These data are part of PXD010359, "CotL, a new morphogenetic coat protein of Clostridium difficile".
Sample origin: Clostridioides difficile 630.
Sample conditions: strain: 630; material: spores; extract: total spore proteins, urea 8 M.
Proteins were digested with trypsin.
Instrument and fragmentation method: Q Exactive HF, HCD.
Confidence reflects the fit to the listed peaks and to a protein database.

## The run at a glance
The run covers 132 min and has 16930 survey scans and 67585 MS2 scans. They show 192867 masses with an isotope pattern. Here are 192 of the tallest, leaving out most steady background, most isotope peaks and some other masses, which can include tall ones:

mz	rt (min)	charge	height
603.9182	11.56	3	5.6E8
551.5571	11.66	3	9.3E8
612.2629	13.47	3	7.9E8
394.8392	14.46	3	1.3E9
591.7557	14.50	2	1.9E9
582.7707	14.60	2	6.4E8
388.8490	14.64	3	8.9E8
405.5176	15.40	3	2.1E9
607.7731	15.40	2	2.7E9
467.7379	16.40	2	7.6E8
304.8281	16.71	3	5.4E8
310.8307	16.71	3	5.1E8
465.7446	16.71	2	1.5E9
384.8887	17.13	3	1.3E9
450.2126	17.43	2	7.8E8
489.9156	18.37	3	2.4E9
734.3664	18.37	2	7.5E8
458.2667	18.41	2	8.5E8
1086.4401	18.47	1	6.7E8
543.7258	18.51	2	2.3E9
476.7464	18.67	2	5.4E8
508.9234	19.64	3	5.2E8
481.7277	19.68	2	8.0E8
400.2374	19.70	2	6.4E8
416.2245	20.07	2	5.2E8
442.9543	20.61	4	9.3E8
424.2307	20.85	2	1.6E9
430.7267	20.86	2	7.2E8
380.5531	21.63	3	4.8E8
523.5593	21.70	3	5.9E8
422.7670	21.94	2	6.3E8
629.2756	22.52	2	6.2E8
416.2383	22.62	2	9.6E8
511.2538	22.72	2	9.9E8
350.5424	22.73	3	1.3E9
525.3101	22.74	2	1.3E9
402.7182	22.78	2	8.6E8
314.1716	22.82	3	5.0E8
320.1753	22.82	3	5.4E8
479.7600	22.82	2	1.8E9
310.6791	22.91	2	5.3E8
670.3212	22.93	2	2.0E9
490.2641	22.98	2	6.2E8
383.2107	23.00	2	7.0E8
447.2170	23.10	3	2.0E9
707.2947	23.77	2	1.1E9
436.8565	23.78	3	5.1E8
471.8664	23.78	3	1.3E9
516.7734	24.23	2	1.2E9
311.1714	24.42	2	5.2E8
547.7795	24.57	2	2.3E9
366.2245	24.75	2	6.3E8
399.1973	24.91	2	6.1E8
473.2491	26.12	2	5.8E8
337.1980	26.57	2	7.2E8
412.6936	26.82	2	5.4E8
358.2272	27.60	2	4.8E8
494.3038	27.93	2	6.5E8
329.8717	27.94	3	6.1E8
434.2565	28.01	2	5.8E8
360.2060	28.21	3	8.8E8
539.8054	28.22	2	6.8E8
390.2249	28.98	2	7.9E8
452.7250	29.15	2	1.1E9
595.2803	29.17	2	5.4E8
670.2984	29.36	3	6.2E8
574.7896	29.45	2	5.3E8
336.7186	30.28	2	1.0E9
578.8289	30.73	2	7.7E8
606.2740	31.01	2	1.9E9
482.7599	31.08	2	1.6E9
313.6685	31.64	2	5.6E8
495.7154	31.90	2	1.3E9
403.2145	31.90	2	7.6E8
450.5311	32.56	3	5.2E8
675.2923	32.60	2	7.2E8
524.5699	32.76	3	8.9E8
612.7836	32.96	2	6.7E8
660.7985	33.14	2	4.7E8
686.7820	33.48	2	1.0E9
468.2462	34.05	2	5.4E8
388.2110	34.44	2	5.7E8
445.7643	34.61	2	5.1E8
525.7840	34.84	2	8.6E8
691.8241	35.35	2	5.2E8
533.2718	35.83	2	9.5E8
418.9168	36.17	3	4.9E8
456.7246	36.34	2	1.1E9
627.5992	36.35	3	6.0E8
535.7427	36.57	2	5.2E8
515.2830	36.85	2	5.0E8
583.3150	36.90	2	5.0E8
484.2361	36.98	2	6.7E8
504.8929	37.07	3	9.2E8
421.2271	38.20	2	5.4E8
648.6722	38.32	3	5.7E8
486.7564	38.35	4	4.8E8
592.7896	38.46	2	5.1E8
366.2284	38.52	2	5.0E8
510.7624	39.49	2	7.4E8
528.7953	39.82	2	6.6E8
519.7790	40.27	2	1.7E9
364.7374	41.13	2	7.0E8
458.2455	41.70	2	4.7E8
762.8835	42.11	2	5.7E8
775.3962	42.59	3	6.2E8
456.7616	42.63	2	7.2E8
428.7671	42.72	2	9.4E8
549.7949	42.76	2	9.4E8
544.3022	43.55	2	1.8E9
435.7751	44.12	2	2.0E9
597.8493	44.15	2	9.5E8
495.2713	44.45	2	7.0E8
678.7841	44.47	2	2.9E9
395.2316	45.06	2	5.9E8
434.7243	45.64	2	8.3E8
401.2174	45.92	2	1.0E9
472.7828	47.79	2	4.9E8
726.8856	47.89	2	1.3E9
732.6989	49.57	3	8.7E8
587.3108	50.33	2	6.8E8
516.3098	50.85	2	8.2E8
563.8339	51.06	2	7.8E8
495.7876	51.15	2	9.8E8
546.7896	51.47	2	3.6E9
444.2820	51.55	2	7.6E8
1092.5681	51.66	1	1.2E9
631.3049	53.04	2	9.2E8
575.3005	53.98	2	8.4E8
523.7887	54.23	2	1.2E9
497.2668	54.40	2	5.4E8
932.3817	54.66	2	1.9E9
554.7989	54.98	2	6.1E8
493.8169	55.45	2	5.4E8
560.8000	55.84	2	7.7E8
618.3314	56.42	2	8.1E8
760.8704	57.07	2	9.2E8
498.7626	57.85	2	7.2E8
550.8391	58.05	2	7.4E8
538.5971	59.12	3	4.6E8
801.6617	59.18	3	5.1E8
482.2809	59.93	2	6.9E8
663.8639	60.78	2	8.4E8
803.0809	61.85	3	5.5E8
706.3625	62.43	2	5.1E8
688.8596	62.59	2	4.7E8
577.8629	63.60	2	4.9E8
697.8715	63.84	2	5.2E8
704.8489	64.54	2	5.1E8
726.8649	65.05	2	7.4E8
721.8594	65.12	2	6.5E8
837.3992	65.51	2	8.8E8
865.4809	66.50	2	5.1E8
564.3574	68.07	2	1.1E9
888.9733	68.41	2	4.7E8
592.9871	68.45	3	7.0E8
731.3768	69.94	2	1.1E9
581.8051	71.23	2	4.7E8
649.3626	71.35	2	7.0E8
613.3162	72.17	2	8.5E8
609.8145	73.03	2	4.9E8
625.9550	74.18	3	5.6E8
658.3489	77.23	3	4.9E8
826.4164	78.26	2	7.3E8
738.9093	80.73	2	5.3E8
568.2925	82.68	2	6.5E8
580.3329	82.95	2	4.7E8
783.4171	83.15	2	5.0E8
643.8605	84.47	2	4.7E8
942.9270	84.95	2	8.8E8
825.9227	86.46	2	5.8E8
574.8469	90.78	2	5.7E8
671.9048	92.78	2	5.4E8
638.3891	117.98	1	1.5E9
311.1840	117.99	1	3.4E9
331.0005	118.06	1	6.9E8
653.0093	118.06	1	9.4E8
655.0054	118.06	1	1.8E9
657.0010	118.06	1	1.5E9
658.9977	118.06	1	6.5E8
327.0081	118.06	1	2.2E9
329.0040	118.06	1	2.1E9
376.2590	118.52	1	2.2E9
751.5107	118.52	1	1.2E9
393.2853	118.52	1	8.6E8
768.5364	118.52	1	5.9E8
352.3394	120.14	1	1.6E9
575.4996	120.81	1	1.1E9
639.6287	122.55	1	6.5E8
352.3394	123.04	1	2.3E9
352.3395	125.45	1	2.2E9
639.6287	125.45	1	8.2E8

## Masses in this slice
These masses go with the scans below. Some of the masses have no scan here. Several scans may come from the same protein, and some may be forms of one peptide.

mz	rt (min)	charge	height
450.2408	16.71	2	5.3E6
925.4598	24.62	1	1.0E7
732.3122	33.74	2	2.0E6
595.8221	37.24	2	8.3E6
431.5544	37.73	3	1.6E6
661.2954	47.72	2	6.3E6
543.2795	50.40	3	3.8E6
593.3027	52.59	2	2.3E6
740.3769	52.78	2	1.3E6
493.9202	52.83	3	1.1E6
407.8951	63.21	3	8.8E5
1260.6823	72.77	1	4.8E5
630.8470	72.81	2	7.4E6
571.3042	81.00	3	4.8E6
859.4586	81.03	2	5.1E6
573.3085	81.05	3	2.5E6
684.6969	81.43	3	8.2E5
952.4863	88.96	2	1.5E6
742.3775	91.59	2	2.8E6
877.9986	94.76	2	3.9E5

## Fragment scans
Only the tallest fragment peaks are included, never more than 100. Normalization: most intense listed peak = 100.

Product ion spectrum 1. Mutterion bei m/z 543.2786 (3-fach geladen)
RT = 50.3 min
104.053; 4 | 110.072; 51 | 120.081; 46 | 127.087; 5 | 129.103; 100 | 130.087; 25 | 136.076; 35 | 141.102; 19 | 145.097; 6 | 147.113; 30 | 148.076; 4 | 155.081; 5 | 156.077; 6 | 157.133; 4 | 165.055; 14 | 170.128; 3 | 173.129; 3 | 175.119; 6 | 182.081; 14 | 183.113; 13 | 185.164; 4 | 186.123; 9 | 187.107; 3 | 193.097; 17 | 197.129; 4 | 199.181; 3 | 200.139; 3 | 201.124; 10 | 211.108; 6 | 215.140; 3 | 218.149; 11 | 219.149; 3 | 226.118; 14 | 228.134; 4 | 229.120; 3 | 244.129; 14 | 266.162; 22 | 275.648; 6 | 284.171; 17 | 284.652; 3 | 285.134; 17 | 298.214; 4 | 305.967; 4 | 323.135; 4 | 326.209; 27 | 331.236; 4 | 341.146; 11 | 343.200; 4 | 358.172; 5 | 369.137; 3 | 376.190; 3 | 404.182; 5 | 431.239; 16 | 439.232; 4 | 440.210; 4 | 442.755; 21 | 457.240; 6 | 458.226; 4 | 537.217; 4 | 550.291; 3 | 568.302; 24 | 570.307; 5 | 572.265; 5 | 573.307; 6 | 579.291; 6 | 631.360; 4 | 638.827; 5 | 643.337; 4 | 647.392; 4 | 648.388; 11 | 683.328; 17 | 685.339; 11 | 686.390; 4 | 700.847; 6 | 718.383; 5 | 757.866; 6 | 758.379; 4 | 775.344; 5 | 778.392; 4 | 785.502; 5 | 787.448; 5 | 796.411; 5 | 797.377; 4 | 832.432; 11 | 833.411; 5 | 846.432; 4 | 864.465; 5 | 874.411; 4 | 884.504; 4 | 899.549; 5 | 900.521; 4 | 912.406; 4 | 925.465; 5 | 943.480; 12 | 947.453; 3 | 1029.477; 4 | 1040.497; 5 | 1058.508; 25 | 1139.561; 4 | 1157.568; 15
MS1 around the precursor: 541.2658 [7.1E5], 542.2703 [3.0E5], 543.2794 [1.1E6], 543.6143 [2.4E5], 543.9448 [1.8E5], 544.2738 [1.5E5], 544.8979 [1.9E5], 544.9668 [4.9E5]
Annotation: 147.11 (y1), 284.17 (y2), 431.24 (y3), 568.30 (y4), 284.65 (y4(2+)), 683.33 (y5), 796.41 (y6), 943.48 (y7), 1058.51 (y8), 1157.57 (y9), 579.29 (y9(2+)), 643.34 (y10(2+)), 700.85 (y11(2+)), 757.87 (y12(2+)), 228.13 (b2), 685.34 (b6), 832.43 (b7), 129.10 (y1-18), 130.09 (y1-17), 266.16 (y2-18), 550.29 (y4-18), 778.39 (y6-18), 925.47 (y7-18), 1040.50 (y8-18), 1139.56 (y9-18), 211.11 (b2-17), 200.14 (a2), 343.20 (internal DKV), 358.17 (internal NDK), 376.19 (internal DFL), 457.24 (internal NDKV), 458.23 (internal DKVD), 537.22 (internal DHFH), 110.07 (imm(H)), 120.08 (imm(F))
Top hit: INDKVDFLDHFHK [75%]; else none of these [25%]

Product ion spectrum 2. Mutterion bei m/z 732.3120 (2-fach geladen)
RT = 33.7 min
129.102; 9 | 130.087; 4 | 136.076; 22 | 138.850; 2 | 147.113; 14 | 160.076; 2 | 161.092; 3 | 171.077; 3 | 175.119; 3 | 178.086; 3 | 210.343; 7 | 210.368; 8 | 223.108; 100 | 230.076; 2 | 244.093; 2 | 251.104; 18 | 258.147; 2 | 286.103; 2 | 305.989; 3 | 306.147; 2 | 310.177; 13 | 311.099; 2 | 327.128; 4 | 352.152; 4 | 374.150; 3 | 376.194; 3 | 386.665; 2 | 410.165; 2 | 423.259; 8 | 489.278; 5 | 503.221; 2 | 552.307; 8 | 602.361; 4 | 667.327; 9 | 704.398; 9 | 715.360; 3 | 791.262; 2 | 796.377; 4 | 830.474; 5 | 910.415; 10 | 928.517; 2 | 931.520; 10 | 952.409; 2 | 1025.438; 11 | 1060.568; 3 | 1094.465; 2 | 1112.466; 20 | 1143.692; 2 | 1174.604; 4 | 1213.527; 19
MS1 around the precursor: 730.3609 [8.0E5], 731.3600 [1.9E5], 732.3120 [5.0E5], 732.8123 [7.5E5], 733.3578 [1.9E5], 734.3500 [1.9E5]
Annotation: 147.11 (y1), 310.18 (y2), 423.26 (y3), 552.31 (y4), 667.33 (y5), 796.38 (y6), 910.42 (y7), 1025.44 (y8), 1112.47 (y9), 1213.53 (y10), 251.10 (b2), 352.15 (b3), 129.10 (y1-18), 130.09 (y1-17), 1094.47 (y9-18), 223.11 (a2), 230.08 (internal DN), 244.09 (internal NE), 136.08 (imm(Y))
Top hit: SYTSDNEDELYK [99%]

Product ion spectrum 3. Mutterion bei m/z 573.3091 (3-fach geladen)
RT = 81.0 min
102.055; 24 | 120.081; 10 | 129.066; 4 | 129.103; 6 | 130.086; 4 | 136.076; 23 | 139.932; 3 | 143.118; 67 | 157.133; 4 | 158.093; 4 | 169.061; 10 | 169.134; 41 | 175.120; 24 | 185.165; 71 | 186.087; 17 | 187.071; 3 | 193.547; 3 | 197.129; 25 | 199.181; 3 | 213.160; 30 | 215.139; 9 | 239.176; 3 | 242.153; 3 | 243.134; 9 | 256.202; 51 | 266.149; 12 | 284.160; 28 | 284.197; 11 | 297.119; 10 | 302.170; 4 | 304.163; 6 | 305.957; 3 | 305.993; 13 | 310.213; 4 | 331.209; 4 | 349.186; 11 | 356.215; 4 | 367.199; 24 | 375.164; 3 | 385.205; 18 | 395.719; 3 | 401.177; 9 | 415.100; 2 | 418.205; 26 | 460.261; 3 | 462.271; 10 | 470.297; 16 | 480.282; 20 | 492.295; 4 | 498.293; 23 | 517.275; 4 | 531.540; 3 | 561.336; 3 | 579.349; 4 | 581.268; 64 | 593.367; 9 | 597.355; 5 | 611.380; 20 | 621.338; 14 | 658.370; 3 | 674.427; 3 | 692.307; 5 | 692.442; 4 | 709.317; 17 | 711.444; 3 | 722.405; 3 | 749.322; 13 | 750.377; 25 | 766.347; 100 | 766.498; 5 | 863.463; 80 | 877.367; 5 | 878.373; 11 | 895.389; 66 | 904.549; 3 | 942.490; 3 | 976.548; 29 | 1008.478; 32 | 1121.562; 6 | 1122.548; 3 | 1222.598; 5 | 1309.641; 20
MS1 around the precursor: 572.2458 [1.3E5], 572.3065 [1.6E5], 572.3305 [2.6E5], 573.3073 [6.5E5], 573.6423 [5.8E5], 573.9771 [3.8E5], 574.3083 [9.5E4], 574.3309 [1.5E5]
Annotation: 175.12 (y1), 304.16 (y2), 418.21 (y3), 581.27 (y4), 709.32 (y5), 766.35 (y6), 895.39 (y7), 1008.48 (y8), 1121.56 (y9), 1222.60 (y10), 1309.64 (y11), 213.16 (b2), 310.21 (b3), 597.36 (b6), 158.09 (y1-17), 401.18 (y3-17), 692.31 (y5-17), 749.32 (y6-17), 375.16 (y6-17(2+)), 878.37 (y7-17), 579.35 (b6-18), 692.44 (b7-18), 185.17 (a2), 169.06 (internal EG-18), 169.13 (internal PV-28), 186.09 (internal GQ), 187.07 (internal EG), 197.13 (internal PV), 215.14 (internal TL), 243.13 (internal LE), 266.15 (internal PVS-18), 284.16 (internal PVS), 302.17 (internal STL), 385.21 (internal PVST), 498.29 (internal PVSTL), 611.38 (internal PVSTLL), 102.06 (imm(E)), 136.08 (imm(Y))
Top hit: VLPVSTLLEGQYNER [99%]

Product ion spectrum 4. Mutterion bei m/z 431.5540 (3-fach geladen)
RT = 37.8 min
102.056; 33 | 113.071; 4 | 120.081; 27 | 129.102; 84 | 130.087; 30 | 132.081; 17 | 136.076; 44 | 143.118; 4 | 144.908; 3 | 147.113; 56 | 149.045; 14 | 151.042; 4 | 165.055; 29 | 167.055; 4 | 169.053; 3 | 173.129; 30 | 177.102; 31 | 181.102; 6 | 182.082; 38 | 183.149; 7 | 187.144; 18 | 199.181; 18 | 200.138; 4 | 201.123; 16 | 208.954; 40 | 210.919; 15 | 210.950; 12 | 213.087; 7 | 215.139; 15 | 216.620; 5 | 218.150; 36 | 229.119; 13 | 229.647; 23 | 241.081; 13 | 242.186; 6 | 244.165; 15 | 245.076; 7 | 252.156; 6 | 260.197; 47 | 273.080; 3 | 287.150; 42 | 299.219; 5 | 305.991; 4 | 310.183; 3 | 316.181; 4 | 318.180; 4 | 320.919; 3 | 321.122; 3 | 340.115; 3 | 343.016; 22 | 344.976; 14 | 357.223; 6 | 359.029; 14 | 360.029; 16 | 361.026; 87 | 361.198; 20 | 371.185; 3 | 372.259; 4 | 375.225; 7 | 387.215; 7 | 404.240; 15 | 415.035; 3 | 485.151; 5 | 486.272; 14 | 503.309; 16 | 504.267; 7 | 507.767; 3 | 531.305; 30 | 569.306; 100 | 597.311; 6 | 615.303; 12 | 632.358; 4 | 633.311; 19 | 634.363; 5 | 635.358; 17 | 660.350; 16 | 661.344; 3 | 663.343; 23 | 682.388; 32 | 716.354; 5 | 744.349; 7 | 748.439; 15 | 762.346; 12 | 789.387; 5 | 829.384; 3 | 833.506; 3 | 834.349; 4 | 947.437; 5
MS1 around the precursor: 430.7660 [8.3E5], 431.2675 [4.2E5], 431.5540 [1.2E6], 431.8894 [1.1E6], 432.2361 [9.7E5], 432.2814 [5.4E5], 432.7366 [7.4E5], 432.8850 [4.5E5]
Annotation: 147.11 (y1), 260.20 (y2), 375.23 (y3), 504.27 (y4), 633.31 (y5), 200.14 (b2), 660.35 (b6), 789.39 (b7), 129.10 (y1-18), 130.09 (y1-17), 242.19 (y2-18), 615.30 (y5-18), 632.36 (a6), 102.06 (imm(E))
Top hit: KATKAC[Carbamidomethyl]EEDIK [90%]

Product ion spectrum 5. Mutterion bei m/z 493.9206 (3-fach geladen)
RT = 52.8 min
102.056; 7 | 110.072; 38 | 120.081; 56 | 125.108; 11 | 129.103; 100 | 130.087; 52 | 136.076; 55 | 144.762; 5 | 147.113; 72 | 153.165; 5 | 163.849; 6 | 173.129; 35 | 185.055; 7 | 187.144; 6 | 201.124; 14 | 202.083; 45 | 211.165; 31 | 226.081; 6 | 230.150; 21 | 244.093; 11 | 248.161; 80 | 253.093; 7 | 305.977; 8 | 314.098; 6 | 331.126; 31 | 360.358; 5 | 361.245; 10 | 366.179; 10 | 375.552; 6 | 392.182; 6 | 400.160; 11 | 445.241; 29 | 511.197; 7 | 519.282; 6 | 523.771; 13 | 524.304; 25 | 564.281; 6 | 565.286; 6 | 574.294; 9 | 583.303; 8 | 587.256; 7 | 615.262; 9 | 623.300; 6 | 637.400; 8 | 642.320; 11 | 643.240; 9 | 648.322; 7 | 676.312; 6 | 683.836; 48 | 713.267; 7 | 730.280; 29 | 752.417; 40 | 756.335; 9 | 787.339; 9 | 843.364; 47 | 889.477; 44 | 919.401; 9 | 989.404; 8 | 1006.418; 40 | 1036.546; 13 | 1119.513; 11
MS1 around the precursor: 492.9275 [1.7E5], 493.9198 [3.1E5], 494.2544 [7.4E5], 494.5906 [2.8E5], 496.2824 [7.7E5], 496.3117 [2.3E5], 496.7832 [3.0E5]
Annotation: 147.11 (y1), 248.16 (y2), 361.25 (y3), 524.30 (y4), 637.40 (y5), 752.42 (y6), 889.48 (y7), 445.24 (y7(2+)), 1036.55 (y8), 583.30 (y9(2+)), 683.84 (y11(2+)), 201.12 (b2), 843.36 (b7), 1119.51 (b9), 129.10 (y1-18), 130.09 (y1-17), 230.15 (y2-18), 574.29 (y9-18(2+)), 173.13 (a2), 202.08 (internal SN), 226.08 (internal NE-18), 244.09 (internal NE), 253.09 (internal HD), 331.13 (internal SNE), 366.18 (internal HDI), 392.18 (internal DIY), 400.16 (internal FHD), 102.06 (imm(E)), 110.07 (imm(H)), 120.08 (imm(F)), 136.08 (imm(Y))
Top hit: LSNEFHDIYITK [99%]

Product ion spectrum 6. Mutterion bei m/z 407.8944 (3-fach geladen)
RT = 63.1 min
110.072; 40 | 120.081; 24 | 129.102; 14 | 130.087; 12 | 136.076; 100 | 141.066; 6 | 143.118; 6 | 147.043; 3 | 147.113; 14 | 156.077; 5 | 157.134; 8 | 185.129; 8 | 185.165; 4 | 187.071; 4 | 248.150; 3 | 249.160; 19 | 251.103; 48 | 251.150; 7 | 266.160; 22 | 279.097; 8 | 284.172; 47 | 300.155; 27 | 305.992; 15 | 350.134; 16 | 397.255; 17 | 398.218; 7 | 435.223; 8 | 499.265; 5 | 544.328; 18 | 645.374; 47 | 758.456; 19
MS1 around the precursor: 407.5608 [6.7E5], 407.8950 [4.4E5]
Annotation: 147.11 (y1), 284.17 (y2), 397.26 (y3), 544.33 (y4), 645.37 (y5), 758.46 (y6), 185.13 (b2), 300.16 (b3), 129.10 (y1-18), 130.09 (y1-17), 266.16 (y2-18), 157.13 (a2), 187.07 (internal AD), 251.10 (internal DY-28), 251.15 (internal IH), 279.10 (internal DY), 350.13 (internal ADY), 398.22 (internal FIH), 499.27 (internal TFIH), 110.07 (imm(H)), 120.08 (imm(F)), 136.08 (imm(Y))
Top hit: IADYITFIHK as its M+1 isotope [99%]

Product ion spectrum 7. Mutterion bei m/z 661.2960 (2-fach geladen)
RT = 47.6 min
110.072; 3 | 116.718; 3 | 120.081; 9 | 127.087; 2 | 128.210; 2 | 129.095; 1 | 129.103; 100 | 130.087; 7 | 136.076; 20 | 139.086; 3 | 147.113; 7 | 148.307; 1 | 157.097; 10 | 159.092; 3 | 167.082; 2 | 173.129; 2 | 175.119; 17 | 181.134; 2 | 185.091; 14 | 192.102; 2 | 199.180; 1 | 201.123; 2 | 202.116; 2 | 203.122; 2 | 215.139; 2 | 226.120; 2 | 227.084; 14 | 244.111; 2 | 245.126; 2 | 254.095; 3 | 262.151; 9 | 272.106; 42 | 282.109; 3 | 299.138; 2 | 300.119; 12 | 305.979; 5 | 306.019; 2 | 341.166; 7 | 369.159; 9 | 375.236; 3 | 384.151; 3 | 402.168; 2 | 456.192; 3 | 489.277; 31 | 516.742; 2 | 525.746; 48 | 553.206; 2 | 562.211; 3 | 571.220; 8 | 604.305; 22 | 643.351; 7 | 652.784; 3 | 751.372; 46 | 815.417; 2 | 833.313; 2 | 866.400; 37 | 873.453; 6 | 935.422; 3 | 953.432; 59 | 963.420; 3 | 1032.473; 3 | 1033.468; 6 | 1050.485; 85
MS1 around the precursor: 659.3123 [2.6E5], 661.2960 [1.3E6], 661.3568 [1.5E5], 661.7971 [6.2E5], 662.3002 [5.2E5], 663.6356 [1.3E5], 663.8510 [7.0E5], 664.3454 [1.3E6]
Annotation: 175.12 (y1), 262.15 (y2), 375.24 (y3), 489.28 (y4), 604.31 (y5), 751.37 (y6), 866.40 (y7), 953.43 (y8), 1050.49 (y9), 525.75 (y9(2+)), 272.11 (b2), 369.16 (b3), 456.19 (b4), 571.22 (b5), 833.31 (b7), 245.13 (y2-17), 935.42 (y8-18), 1032.47 (y9-18), 1033.47 (y9-17), 516.74 (y9-18(2+)), 254.10 (b2-18), 553.21 (b5-18), 244.11 (a2), 341.17 (a3), 652.78 (p-17(2+)), 157.10 (internal PS-28), 167.08 (internal PS-18), 173.13 (internal LS-28), 185.09 (internal PS), 201.12 (internal LS), 282.11 (internal PSD-18), 300.12 (internal PSD), 562.21 (internal PSDFD), 120.08 (imm(F))
Top hit: C[Pyro-carbamidomethyl]KPSDFDNLSR [75%]; else none of these [25%]

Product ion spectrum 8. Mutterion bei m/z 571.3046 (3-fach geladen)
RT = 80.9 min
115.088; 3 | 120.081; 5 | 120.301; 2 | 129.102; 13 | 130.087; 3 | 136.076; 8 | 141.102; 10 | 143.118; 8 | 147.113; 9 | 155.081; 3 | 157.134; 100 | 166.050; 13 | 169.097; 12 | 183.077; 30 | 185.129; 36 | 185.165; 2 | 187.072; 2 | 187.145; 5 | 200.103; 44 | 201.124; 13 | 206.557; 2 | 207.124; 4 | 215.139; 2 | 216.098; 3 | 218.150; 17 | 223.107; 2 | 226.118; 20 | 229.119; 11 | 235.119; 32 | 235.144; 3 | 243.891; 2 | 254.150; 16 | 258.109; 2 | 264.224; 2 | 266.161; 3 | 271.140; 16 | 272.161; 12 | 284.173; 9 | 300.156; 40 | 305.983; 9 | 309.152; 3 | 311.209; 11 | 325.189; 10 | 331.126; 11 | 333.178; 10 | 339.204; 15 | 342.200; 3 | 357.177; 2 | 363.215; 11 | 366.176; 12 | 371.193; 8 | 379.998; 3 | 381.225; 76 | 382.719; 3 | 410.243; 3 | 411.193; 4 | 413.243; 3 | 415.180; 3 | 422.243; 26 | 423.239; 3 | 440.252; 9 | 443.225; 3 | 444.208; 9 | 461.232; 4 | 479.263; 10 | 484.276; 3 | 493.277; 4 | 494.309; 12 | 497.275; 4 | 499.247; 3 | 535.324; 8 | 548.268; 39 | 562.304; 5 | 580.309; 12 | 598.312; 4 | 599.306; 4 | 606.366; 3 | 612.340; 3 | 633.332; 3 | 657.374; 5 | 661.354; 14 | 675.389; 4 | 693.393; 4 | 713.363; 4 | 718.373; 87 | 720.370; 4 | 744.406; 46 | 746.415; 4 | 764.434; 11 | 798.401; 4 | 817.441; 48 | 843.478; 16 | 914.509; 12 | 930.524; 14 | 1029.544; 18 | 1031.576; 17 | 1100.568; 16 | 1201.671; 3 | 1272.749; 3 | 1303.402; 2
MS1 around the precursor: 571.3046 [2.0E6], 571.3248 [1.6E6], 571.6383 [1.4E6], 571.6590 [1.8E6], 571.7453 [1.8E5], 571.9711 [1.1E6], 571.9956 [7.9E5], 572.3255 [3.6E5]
Annotation: 147.11 (y1), 284.17 (y2), 381.23 (y3), 494.31 (y4), 657.37 (y5), 744.41 (y6), 843.48 (y7), 422.24 (y7(2+)), 914.51 (y8), 1029.54 (y9), 1100.57 (y10), 200.10 (b2), 271.14 (b3), 499.25 (b5), 612.34 (b6), 798.40 (b8), 129.10 (y1-18), 130.09 (y1-17), 266.16 (y2-18), 363.22 (y3-18), 183.08 (b2-17), 258.11 (internal ADA), 300.16 (internal ALD), 357.18 (internal ADAV), 371.19 (internal LADA), 413.24 (internal ALDL), 415.18 (internal DLAD), 136.08 (imm(Y))
Top hit: AQALDLADAVSYLPHK [99%]

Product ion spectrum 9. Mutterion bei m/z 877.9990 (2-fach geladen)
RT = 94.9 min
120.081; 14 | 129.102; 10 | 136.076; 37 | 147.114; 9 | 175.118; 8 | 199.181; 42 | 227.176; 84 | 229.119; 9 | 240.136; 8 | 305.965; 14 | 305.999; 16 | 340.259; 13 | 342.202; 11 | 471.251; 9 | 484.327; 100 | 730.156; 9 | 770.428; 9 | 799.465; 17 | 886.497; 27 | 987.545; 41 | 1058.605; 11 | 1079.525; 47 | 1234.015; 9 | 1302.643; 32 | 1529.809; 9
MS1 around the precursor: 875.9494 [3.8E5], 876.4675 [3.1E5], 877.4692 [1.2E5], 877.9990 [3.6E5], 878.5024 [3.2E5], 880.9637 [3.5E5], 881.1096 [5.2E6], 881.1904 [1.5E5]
Annotation: 175.12 (y1), 484.33 (y4), 799.47 (y7), 886.50 (y8), 987.55 (y9), 1302.64 (y12), 227.18 (b2), 340.26 (b3), 199.18 (a2), 229.12 (internal LD), 342.20 (internal ILD)
Top hit: LLILDEATSSLDPIVR [99%]

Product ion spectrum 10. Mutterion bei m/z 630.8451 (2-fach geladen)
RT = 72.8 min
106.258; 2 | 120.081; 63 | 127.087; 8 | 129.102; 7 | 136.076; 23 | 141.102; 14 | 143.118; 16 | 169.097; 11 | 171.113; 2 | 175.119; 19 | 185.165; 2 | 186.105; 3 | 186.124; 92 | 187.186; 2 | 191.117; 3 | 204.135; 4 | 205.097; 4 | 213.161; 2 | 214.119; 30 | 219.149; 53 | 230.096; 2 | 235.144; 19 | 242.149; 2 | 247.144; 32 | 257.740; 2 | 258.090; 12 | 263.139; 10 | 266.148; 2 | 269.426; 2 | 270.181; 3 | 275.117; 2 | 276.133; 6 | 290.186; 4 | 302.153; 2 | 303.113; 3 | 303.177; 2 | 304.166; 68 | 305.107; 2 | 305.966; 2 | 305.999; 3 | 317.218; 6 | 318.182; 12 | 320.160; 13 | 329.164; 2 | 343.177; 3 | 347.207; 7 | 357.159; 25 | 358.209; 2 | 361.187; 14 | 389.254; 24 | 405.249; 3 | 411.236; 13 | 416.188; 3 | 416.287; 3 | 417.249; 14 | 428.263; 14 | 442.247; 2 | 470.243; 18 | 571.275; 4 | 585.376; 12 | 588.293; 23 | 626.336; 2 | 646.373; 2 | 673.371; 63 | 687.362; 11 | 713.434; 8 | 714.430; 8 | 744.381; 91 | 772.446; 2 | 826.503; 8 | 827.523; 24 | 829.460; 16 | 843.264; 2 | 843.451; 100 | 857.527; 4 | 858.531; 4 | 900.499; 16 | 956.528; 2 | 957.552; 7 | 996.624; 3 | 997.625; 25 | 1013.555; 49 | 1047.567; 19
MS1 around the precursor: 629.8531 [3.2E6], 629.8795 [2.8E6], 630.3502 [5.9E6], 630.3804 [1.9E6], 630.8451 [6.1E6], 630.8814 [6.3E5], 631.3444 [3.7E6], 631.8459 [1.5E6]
Annotation: 204.14 (y2), 317.22 (y3), 416.29 (y4), 673.37 (y6), 772.45 (y7), 829.46 (y8), 900.50 (y9), 1047.57 (y10), 214.12 (b2), 361.19 (b3), 129.10 (y1-18), 343.18 (b3-18), 186.12 (a2), 270.18 (internal VIG), 276.13 (internal FAG), 318.18 (internal VFA), 357.16 (internal VPC[Carbamidomethyl]), 470.24 (internal PC[Carbamidomethyl]VI), 120.08 (imm(F))
Top hit: NVFAGVPC[Carbamidomethyl]VIGK [99%]

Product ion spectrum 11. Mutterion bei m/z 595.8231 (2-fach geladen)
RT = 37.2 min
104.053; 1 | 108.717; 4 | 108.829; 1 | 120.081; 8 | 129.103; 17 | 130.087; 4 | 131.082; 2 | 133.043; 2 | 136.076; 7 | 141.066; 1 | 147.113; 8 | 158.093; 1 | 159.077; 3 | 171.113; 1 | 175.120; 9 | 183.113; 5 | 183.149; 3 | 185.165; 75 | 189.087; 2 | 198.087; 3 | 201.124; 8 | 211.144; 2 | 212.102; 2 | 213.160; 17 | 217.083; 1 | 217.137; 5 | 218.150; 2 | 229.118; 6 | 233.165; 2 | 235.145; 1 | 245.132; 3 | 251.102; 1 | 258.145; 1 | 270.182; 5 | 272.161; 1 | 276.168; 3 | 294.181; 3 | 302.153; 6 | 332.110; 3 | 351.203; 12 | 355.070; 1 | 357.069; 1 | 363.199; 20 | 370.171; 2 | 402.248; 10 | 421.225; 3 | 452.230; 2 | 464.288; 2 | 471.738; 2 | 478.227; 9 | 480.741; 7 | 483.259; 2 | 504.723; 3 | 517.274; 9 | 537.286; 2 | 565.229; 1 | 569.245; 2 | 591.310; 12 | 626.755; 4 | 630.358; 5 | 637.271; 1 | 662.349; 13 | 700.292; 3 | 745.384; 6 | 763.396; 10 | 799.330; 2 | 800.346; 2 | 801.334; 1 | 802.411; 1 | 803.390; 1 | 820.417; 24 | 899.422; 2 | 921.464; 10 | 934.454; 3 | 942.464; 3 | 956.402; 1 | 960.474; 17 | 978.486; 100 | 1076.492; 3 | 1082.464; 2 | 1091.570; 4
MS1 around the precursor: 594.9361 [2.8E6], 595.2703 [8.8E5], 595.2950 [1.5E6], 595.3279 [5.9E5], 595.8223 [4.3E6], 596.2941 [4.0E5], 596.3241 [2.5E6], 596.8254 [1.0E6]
Annotation: 175.12 (y1), 276.17 (y2), 363.20 (y3), 478.23 (y4), 591.31 (y5), 662.35 (y6), 763.40 (y7), 820.42 (y8), 921.46 (y9), 978.49 (y10), 1091.57 (y11), 213.16 (b2), 270.18 (b3), 158.09 (y1-17), 745.38 (y7-18), 802.41 (y8-18), 803.39 (y8-17), 452.23 (y9-18(2+)), 960.47 (y10-18), 480.74 (y10-18(2+)), 537.29 (y11-18(2+)), 185.17 (a2), 131.08 (internal GT-28), 141.07 (internal GT-18), 159.08 (internal GT), 171.11 (internal IG), 189.09 (internal ST), 201.12 (internal LD-28), 229.12 (internal LD), 272.16 (internal IGT)
Top hit: VIGTGTALDSTR [99%]

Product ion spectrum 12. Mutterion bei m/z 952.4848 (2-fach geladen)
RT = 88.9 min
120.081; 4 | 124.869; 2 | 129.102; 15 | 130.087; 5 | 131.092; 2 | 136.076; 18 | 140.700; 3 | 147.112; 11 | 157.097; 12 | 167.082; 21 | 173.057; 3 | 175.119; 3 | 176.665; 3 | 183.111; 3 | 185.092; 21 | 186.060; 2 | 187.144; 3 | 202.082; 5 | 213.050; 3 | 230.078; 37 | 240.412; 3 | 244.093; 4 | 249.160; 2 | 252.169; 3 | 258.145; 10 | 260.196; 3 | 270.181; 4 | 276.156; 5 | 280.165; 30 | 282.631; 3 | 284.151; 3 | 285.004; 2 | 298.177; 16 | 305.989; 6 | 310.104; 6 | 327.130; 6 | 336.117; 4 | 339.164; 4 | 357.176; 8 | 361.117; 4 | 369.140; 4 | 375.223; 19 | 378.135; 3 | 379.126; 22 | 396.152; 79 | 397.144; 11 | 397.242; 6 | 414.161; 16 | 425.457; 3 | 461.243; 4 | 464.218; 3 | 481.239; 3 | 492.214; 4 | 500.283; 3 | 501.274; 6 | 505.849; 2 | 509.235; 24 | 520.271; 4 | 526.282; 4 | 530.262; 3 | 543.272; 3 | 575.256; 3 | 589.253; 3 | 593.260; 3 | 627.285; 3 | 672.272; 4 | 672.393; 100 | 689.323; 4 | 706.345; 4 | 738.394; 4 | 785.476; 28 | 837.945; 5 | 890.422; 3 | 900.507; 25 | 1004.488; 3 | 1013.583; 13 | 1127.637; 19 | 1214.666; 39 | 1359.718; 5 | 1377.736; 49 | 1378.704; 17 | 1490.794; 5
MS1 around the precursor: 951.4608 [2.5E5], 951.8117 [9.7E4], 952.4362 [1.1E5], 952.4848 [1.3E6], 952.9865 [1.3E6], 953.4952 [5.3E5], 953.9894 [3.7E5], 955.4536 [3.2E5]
Annotation: 147.11 (y1), 276.16 (y2), 375.22 (y3), 672.39 (y6), 785.48 (y7), 900.51 (y8), 1013.58 (y9), 1127.64 (y10), 1214.67 (y11), 1377.74 (y12), 1490.79 (y13), 837.95 (y15(2+)), 230.08 (b2), 327.13 (b3), 414.16 (b4), 129.10 (y1-18), 130.09 (y1-17), 258.15 (y2-18), 1359.72 (y12-18), 213.05 (b2-17), 310.10 (b3-17), 396.15 (b4-18), 509.24 (b5-18), 202.08 (a2), 157.10 (internal PS-28), 167.08 (internal PS-18), 185.09 (internal PS), 280.17 (internal PSI-18), 298.18 (internal PSI), 397.24 (internal PSIV), 461.24 (internal PSIY), 136.08 (imm(Y))
Top hit: DNPSIYSNLDLPSIVEK [99%]

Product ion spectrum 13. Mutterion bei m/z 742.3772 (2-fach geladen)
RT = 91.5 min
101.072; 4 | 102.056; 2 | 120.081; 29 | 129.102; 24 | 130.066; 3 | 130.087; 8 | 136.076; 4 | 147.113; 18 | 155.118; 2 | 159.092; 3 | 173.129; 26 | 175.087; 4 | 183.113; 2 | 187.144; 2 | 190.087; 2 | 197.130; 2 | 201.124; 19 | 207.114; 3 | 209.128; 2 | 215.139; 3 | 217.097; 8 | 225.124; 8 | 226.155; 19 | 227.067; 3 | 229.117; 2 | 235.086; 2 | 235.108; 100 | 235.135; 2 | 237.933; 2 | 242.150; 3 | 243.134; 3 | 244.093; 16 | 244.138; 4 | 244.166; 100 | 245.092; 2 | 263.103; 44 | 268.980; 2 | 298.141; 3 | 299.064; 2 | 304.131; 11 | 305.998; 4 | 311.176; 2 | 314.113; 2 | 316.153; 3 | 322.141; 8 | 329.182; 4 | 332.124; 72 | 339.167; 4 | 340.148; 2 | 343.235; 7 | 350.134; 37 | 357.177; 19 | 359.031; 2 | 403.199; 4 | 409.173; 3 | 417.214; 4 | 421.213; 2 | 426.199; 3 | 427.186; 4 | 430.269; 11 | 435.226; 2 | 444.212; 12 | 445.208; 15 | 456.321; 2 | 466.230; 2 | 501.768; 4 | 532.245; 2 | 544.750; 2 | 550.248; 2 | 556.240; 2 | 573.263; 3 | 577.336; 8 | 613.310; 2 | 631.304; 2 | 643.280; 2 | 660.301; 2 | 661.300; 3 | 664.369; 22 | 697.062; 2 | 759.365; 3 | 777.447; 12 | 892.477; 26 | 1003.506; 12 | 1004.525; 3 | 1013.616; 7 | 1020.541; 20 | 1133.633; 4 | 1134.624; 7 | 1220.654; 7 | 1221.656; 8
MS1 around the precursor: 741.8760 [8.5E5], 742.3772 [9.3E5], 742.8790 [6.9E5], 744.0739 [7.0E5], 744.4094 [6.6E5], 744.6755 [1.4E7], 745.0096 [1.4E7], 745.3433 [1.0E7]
Annotation: 147.11 (y1), 244.17 (y2), 343.24 (y3), 430.27 (y4), 577.34 (y5), 664.37 (y6), 777.45 (y7), 892.48 (y8), 1020.54 (y9), 1133.63 (y10), 1220.65 (y11), 263.10 (b2), 350.13 (b3), 129.10 (y1-18), 130.09 (y1-17), 226.16 (y2-18), 1003.51 (y9-17), 501.77 (y9-18(2+)), 245.09 (b2-18), 332.12 (b3-18), 445.21 (b4-18), 573.26 (b5-18), 235.11 (a2), 322.14 (a3), 173.13 (internal SL-28), 183.11 (internal SL-18), 197.13 (internal VP), 201.12 (internal SL), 229.12 (internal DI), 242.15 (internal LQ), 244.09 (internal QD), 298.14 (internal DIS-18), 316.15 (internal DIS), 329.18 (internal SLQ), 357.18 (internal LQD), 435.23 (internal ISFS), 444.21 (internal SLQD), 101.07 (imm(Q)), 120.08 (imm(F)), 1221.66 (y11 13C)
Top hit: DFSLQDISFSVPK as its M+1 isotope [99%]

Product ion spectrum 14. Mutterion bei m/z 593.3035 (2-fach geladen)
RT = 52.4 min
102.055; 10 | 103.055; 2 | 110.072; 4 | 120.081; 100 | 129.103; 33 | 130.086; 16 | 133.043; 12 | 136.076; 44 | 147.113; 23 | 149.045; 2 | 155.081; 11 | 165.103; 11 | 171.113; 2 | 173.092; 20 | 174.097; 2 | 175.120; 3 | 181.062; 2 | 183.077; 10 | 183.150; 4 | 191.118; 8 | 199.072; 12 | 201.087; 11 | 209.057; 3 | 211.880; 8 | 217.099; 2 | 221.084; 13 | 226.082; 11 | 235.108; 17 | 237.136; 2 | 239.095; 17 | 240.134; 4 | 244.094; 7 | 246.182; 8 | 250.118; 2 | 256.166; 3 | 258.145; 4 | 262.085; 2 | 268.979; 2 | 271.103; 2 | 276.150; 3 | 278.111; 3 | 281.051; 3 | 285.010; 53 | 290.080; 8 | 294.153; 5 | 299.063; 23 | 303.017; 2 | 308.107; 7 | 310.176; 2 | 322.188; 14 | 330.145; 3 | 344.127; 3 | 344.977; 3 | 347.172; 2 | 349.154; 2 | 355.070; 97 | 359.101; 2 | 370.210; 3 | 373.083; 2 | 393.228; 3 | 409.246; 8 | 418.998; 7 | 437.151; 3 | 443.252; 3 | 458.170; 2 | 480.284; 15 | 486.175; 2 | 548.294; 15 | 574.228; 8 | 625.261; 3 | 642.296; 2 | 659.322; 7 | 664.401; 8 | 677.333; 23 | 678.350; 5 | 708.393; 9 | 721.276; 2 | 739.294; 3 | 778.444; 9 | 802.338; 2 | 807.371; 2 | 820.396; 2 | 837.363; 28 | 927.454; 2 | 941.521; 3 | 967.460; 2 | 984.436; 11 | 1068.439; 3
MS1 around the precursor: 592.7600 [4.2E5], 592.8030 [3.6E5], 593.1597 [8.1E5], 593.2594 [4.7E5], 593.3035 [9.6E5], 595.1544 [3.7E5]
Annotation: no ion series assigned
Top hit: unknown

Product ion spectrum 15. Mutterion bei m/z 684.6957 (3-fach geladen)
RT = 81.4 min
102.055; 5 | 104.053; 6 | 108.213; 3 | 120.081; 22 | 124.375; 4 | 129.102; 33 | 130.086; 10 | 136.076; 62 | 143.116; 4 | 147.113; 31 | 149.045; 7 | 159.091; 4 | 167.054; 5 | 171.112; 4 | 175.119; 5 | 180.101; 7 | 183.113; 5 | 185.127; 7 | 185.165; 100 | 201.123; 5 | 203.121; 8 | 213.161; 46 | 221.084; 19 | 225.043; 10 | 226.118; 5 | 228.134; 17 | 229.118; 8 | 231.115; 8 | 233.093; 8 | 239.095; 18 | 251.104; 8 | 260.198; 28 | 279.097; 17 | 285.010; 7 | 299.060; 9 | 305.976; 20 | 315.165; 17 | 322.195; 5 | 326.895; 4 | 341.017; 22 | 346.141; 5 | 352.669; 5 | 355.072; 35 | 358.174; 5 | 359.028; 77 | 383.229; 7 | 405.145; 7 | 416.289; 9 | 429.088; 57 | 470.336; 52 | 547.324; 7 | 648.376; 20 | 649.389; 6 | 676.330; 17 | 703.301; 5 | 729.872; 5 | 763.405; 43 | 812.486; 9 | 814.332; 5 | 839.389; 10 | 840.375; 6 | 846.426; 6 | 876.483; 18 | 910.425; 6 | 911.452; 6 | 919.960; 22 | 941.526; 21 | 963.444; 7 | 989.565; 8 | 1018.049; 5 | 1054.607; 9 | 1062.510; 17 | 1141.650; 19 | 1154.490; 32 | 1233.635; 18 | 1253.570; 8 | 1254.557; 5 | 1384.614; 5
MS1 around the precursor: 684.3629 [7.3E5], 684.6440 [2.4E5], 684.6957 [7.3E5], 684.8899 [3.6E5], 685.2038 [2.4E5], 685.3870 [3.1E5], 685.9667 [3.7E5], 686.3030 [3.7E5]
Annotation: 147.11 (y1), 260.20 (y2), 416.29 (y4), 547.32 (y5), 648.38 (y6), 763.41 (y7), 876.48 (y8), 989.57 (y9), 1233.64 (y11), 846.43 (y15(2+)), 919.96 (y16(2+)), 213.16 (b2), 1062.51 (b9), 129.10 (y1-18), 130.09 (y1-17), 729.87 (y13-17(2+)), 911.45 (y16-17(2+)), 185.17 (a2), 358.17 (internal NKD), 405.15 (internal DTMG), 102.06 (imm(E)), 104.05 (imm(M)), 120.08 (imm(F))
Top hit: IVFSENKDELIDTMGVLK as its M+1 isotope [99%]

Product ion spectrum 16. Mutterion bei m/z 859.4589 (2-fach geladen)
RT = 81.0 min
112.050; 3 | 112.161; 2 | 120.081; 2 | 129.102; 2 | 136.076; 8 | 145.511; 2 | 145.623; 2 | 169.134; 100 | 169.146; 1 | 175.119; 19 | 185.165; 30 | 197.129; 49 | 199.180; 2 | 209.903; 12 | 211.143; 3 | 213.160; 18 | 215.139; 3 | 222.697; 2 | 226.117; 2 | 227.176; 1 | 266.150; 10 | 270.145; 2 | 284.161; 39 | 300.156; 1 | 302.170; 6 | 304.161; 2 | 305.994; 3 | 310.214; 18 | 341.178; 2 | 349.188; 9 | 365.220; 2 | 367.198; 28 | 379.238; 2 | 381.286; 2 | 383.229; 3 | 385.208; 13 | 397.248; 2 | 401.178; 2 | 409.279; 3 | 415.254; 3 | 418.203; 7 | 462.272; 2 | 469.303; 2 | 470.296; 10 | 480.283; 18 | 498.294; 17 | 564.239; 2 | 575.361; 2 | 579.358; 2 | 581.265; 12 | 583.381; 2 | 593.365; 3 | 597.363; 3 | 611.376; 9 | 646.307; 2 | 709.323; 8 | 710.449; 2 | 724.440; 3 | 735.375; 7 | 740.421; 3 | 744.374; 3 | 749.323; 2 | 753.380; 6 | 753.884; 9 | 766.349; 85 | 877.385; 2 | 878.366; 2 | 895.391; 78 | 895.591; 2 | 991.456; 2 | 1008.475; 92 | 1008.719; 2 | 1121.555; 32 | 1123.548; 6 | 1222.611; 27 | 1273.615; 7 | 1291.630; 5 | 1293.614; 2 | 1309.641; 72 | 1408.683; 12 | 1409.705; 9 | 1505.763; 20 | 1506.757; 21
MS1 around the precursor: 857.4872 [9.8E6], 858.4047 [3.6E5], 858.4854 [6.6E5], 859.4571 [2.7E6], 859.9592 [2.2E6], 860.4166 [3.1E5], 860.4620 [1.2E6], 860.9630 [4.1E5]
The same neutral mass as scan 3, in a different charge state and at about the same time. Recurring here: that scan's y4, y5, y6, y7, y8, y9, y10 and y11.
Annotation: 175.12 (y1), 304.16 (y2), 418.20 (y3), 581.27 (y4), 709.32 (y5), 766.35 (y6), 895.39 (y7), 1008.48 (y8), 1121.56 (y9), 1222.61 (y10), 1309.64 (y11), 1408.68 (y12), 1505.76 (y13), 753.38 (y13(2+)), 213.16 (b2), 310.21 (b3), 409.28 (b4), 597.36 (b6), 710.45 (b7), 401.18 (y3-17), 564.24 (y4-17), 749.32 (y6-17), 877.39 (y7-18), 878.37 (y7-17), 991.46 (y8-17), 1291.63 (y11-18), 646.31 (y11-18(2+)), 744.37 (y13-18(2+)), 579.36 (b6-18), 185.17 (a2), 381.29 (a4), 169.13 (internal PV-28), 197.13 (internal PV), 199.18 (internal LL-28), 211.14 (internal LP), 215.14 (internal TL), 227.18 (internal LL), 266.15 (internal PVS-18), 284.16 (internal PVS), 300.16 (internal LEG), 302.17 (internal STL), 385.21 (internal PVST), 397.25 (internal LPVS), 415.25 (internal STLL), 498.29 (internal PVSTL), 611.38 (internal PVSTLL), 136.08 (imm(Y)), 753.88 (y13(2+) 13C), 1506.76 (y13 13C)
Top hit: VLPVSTLLEGQYNER [99%]

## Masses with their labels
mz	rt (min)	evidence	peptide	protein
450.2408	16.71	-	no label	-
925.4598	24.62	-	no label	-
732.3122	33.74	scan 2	SYTSDNEDELYK	Transcriptional regulator, GntR family (Q18A76)
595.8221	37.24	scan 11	VIGTGTALDSTR	ldh
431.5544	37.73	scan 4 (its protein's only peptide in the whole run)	KATKAC[Carbamidomethyl]EEDIK	Phage-related minor tail protein (A0A9X8RJ17) (rests on one peptide)
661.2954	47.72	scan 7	C[Pyro-carbamidomethyl]KPSDFDNLSR (uncertain)	ABC-type transport system, multidrug-family ATP-binding protein (Q187Z3), if the peptide is right
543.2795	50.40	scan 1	INDKVDFLDHFHK (uncertain)	-
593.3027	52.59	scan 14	no label	-
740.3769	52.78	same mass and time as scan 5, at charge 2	LSNEFHDIYITK	Transcriptional regulator, GntR family (Q18A76)
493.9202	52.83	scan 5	LSNEFHDIYITK	Transcriptional regulator, GntR family (Q18A76)
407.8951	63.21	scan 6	IADYITFIHK as its M+1 isotope	ABC-type transport system, multidrug-family ATP-binding protein (Q187Z3)
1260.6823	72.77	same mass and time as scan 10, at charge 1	NVFAGVPC[Carbamidomethyl]VIGK	ldh
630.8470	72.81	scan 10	NVFAGVPC[Carbamidomethyl]VIGK	ldh
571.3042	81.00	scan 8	AQALDLADAVSYLPHK	ldh
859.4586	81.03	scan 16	VLPVSTLLEGQYNER	ldh
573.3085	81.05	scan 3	VLPVSTLLEGQYNER	ldh
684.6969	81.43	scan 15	IVFSENKDELIDTMGVLK as its M+1 isotope	ABC-type transport system, multidrug-family ATP-binding protein (Q187Z3)
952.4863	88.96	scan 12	DNPSIYSNLDLPSIVEK	ldh
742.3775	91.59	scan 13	DFSLQDISFSVPK as its M+1 isotope	ABC-type transport system, multidrug-family ATP-binding protein (Q187Z3)
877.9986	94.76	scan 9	LLILDEATSSLDPIVR	ABC-type transport system, multidrug-family ATP-binding protein (Q187Z3)

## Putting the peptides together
- Scans 2 and 5: 2 peptides of Transcriptional regulator, GntR family (CD630_08870, Q18A76). These scans cover residues 128-139 and 160-171 of its 217 residues.
- Scans 3, 8, 10, 11, 12 and 16: 5 peptides of L-lactate dehydrogenase (ldh, Q185V1). These scans cover residues 45-60, 148-159, 207-223 and 260-286 of its 322 residues.
- Scans 6, 9, 13 and 15: 4 peptides of ABC-type transport system, multidrug-family ATP-binding protein (CD630_20240, Q187Z3). These scans cover residues 18-30, 152-167, 198-207 and 210-227 of its 287 residues. Scan 7 may belong here too.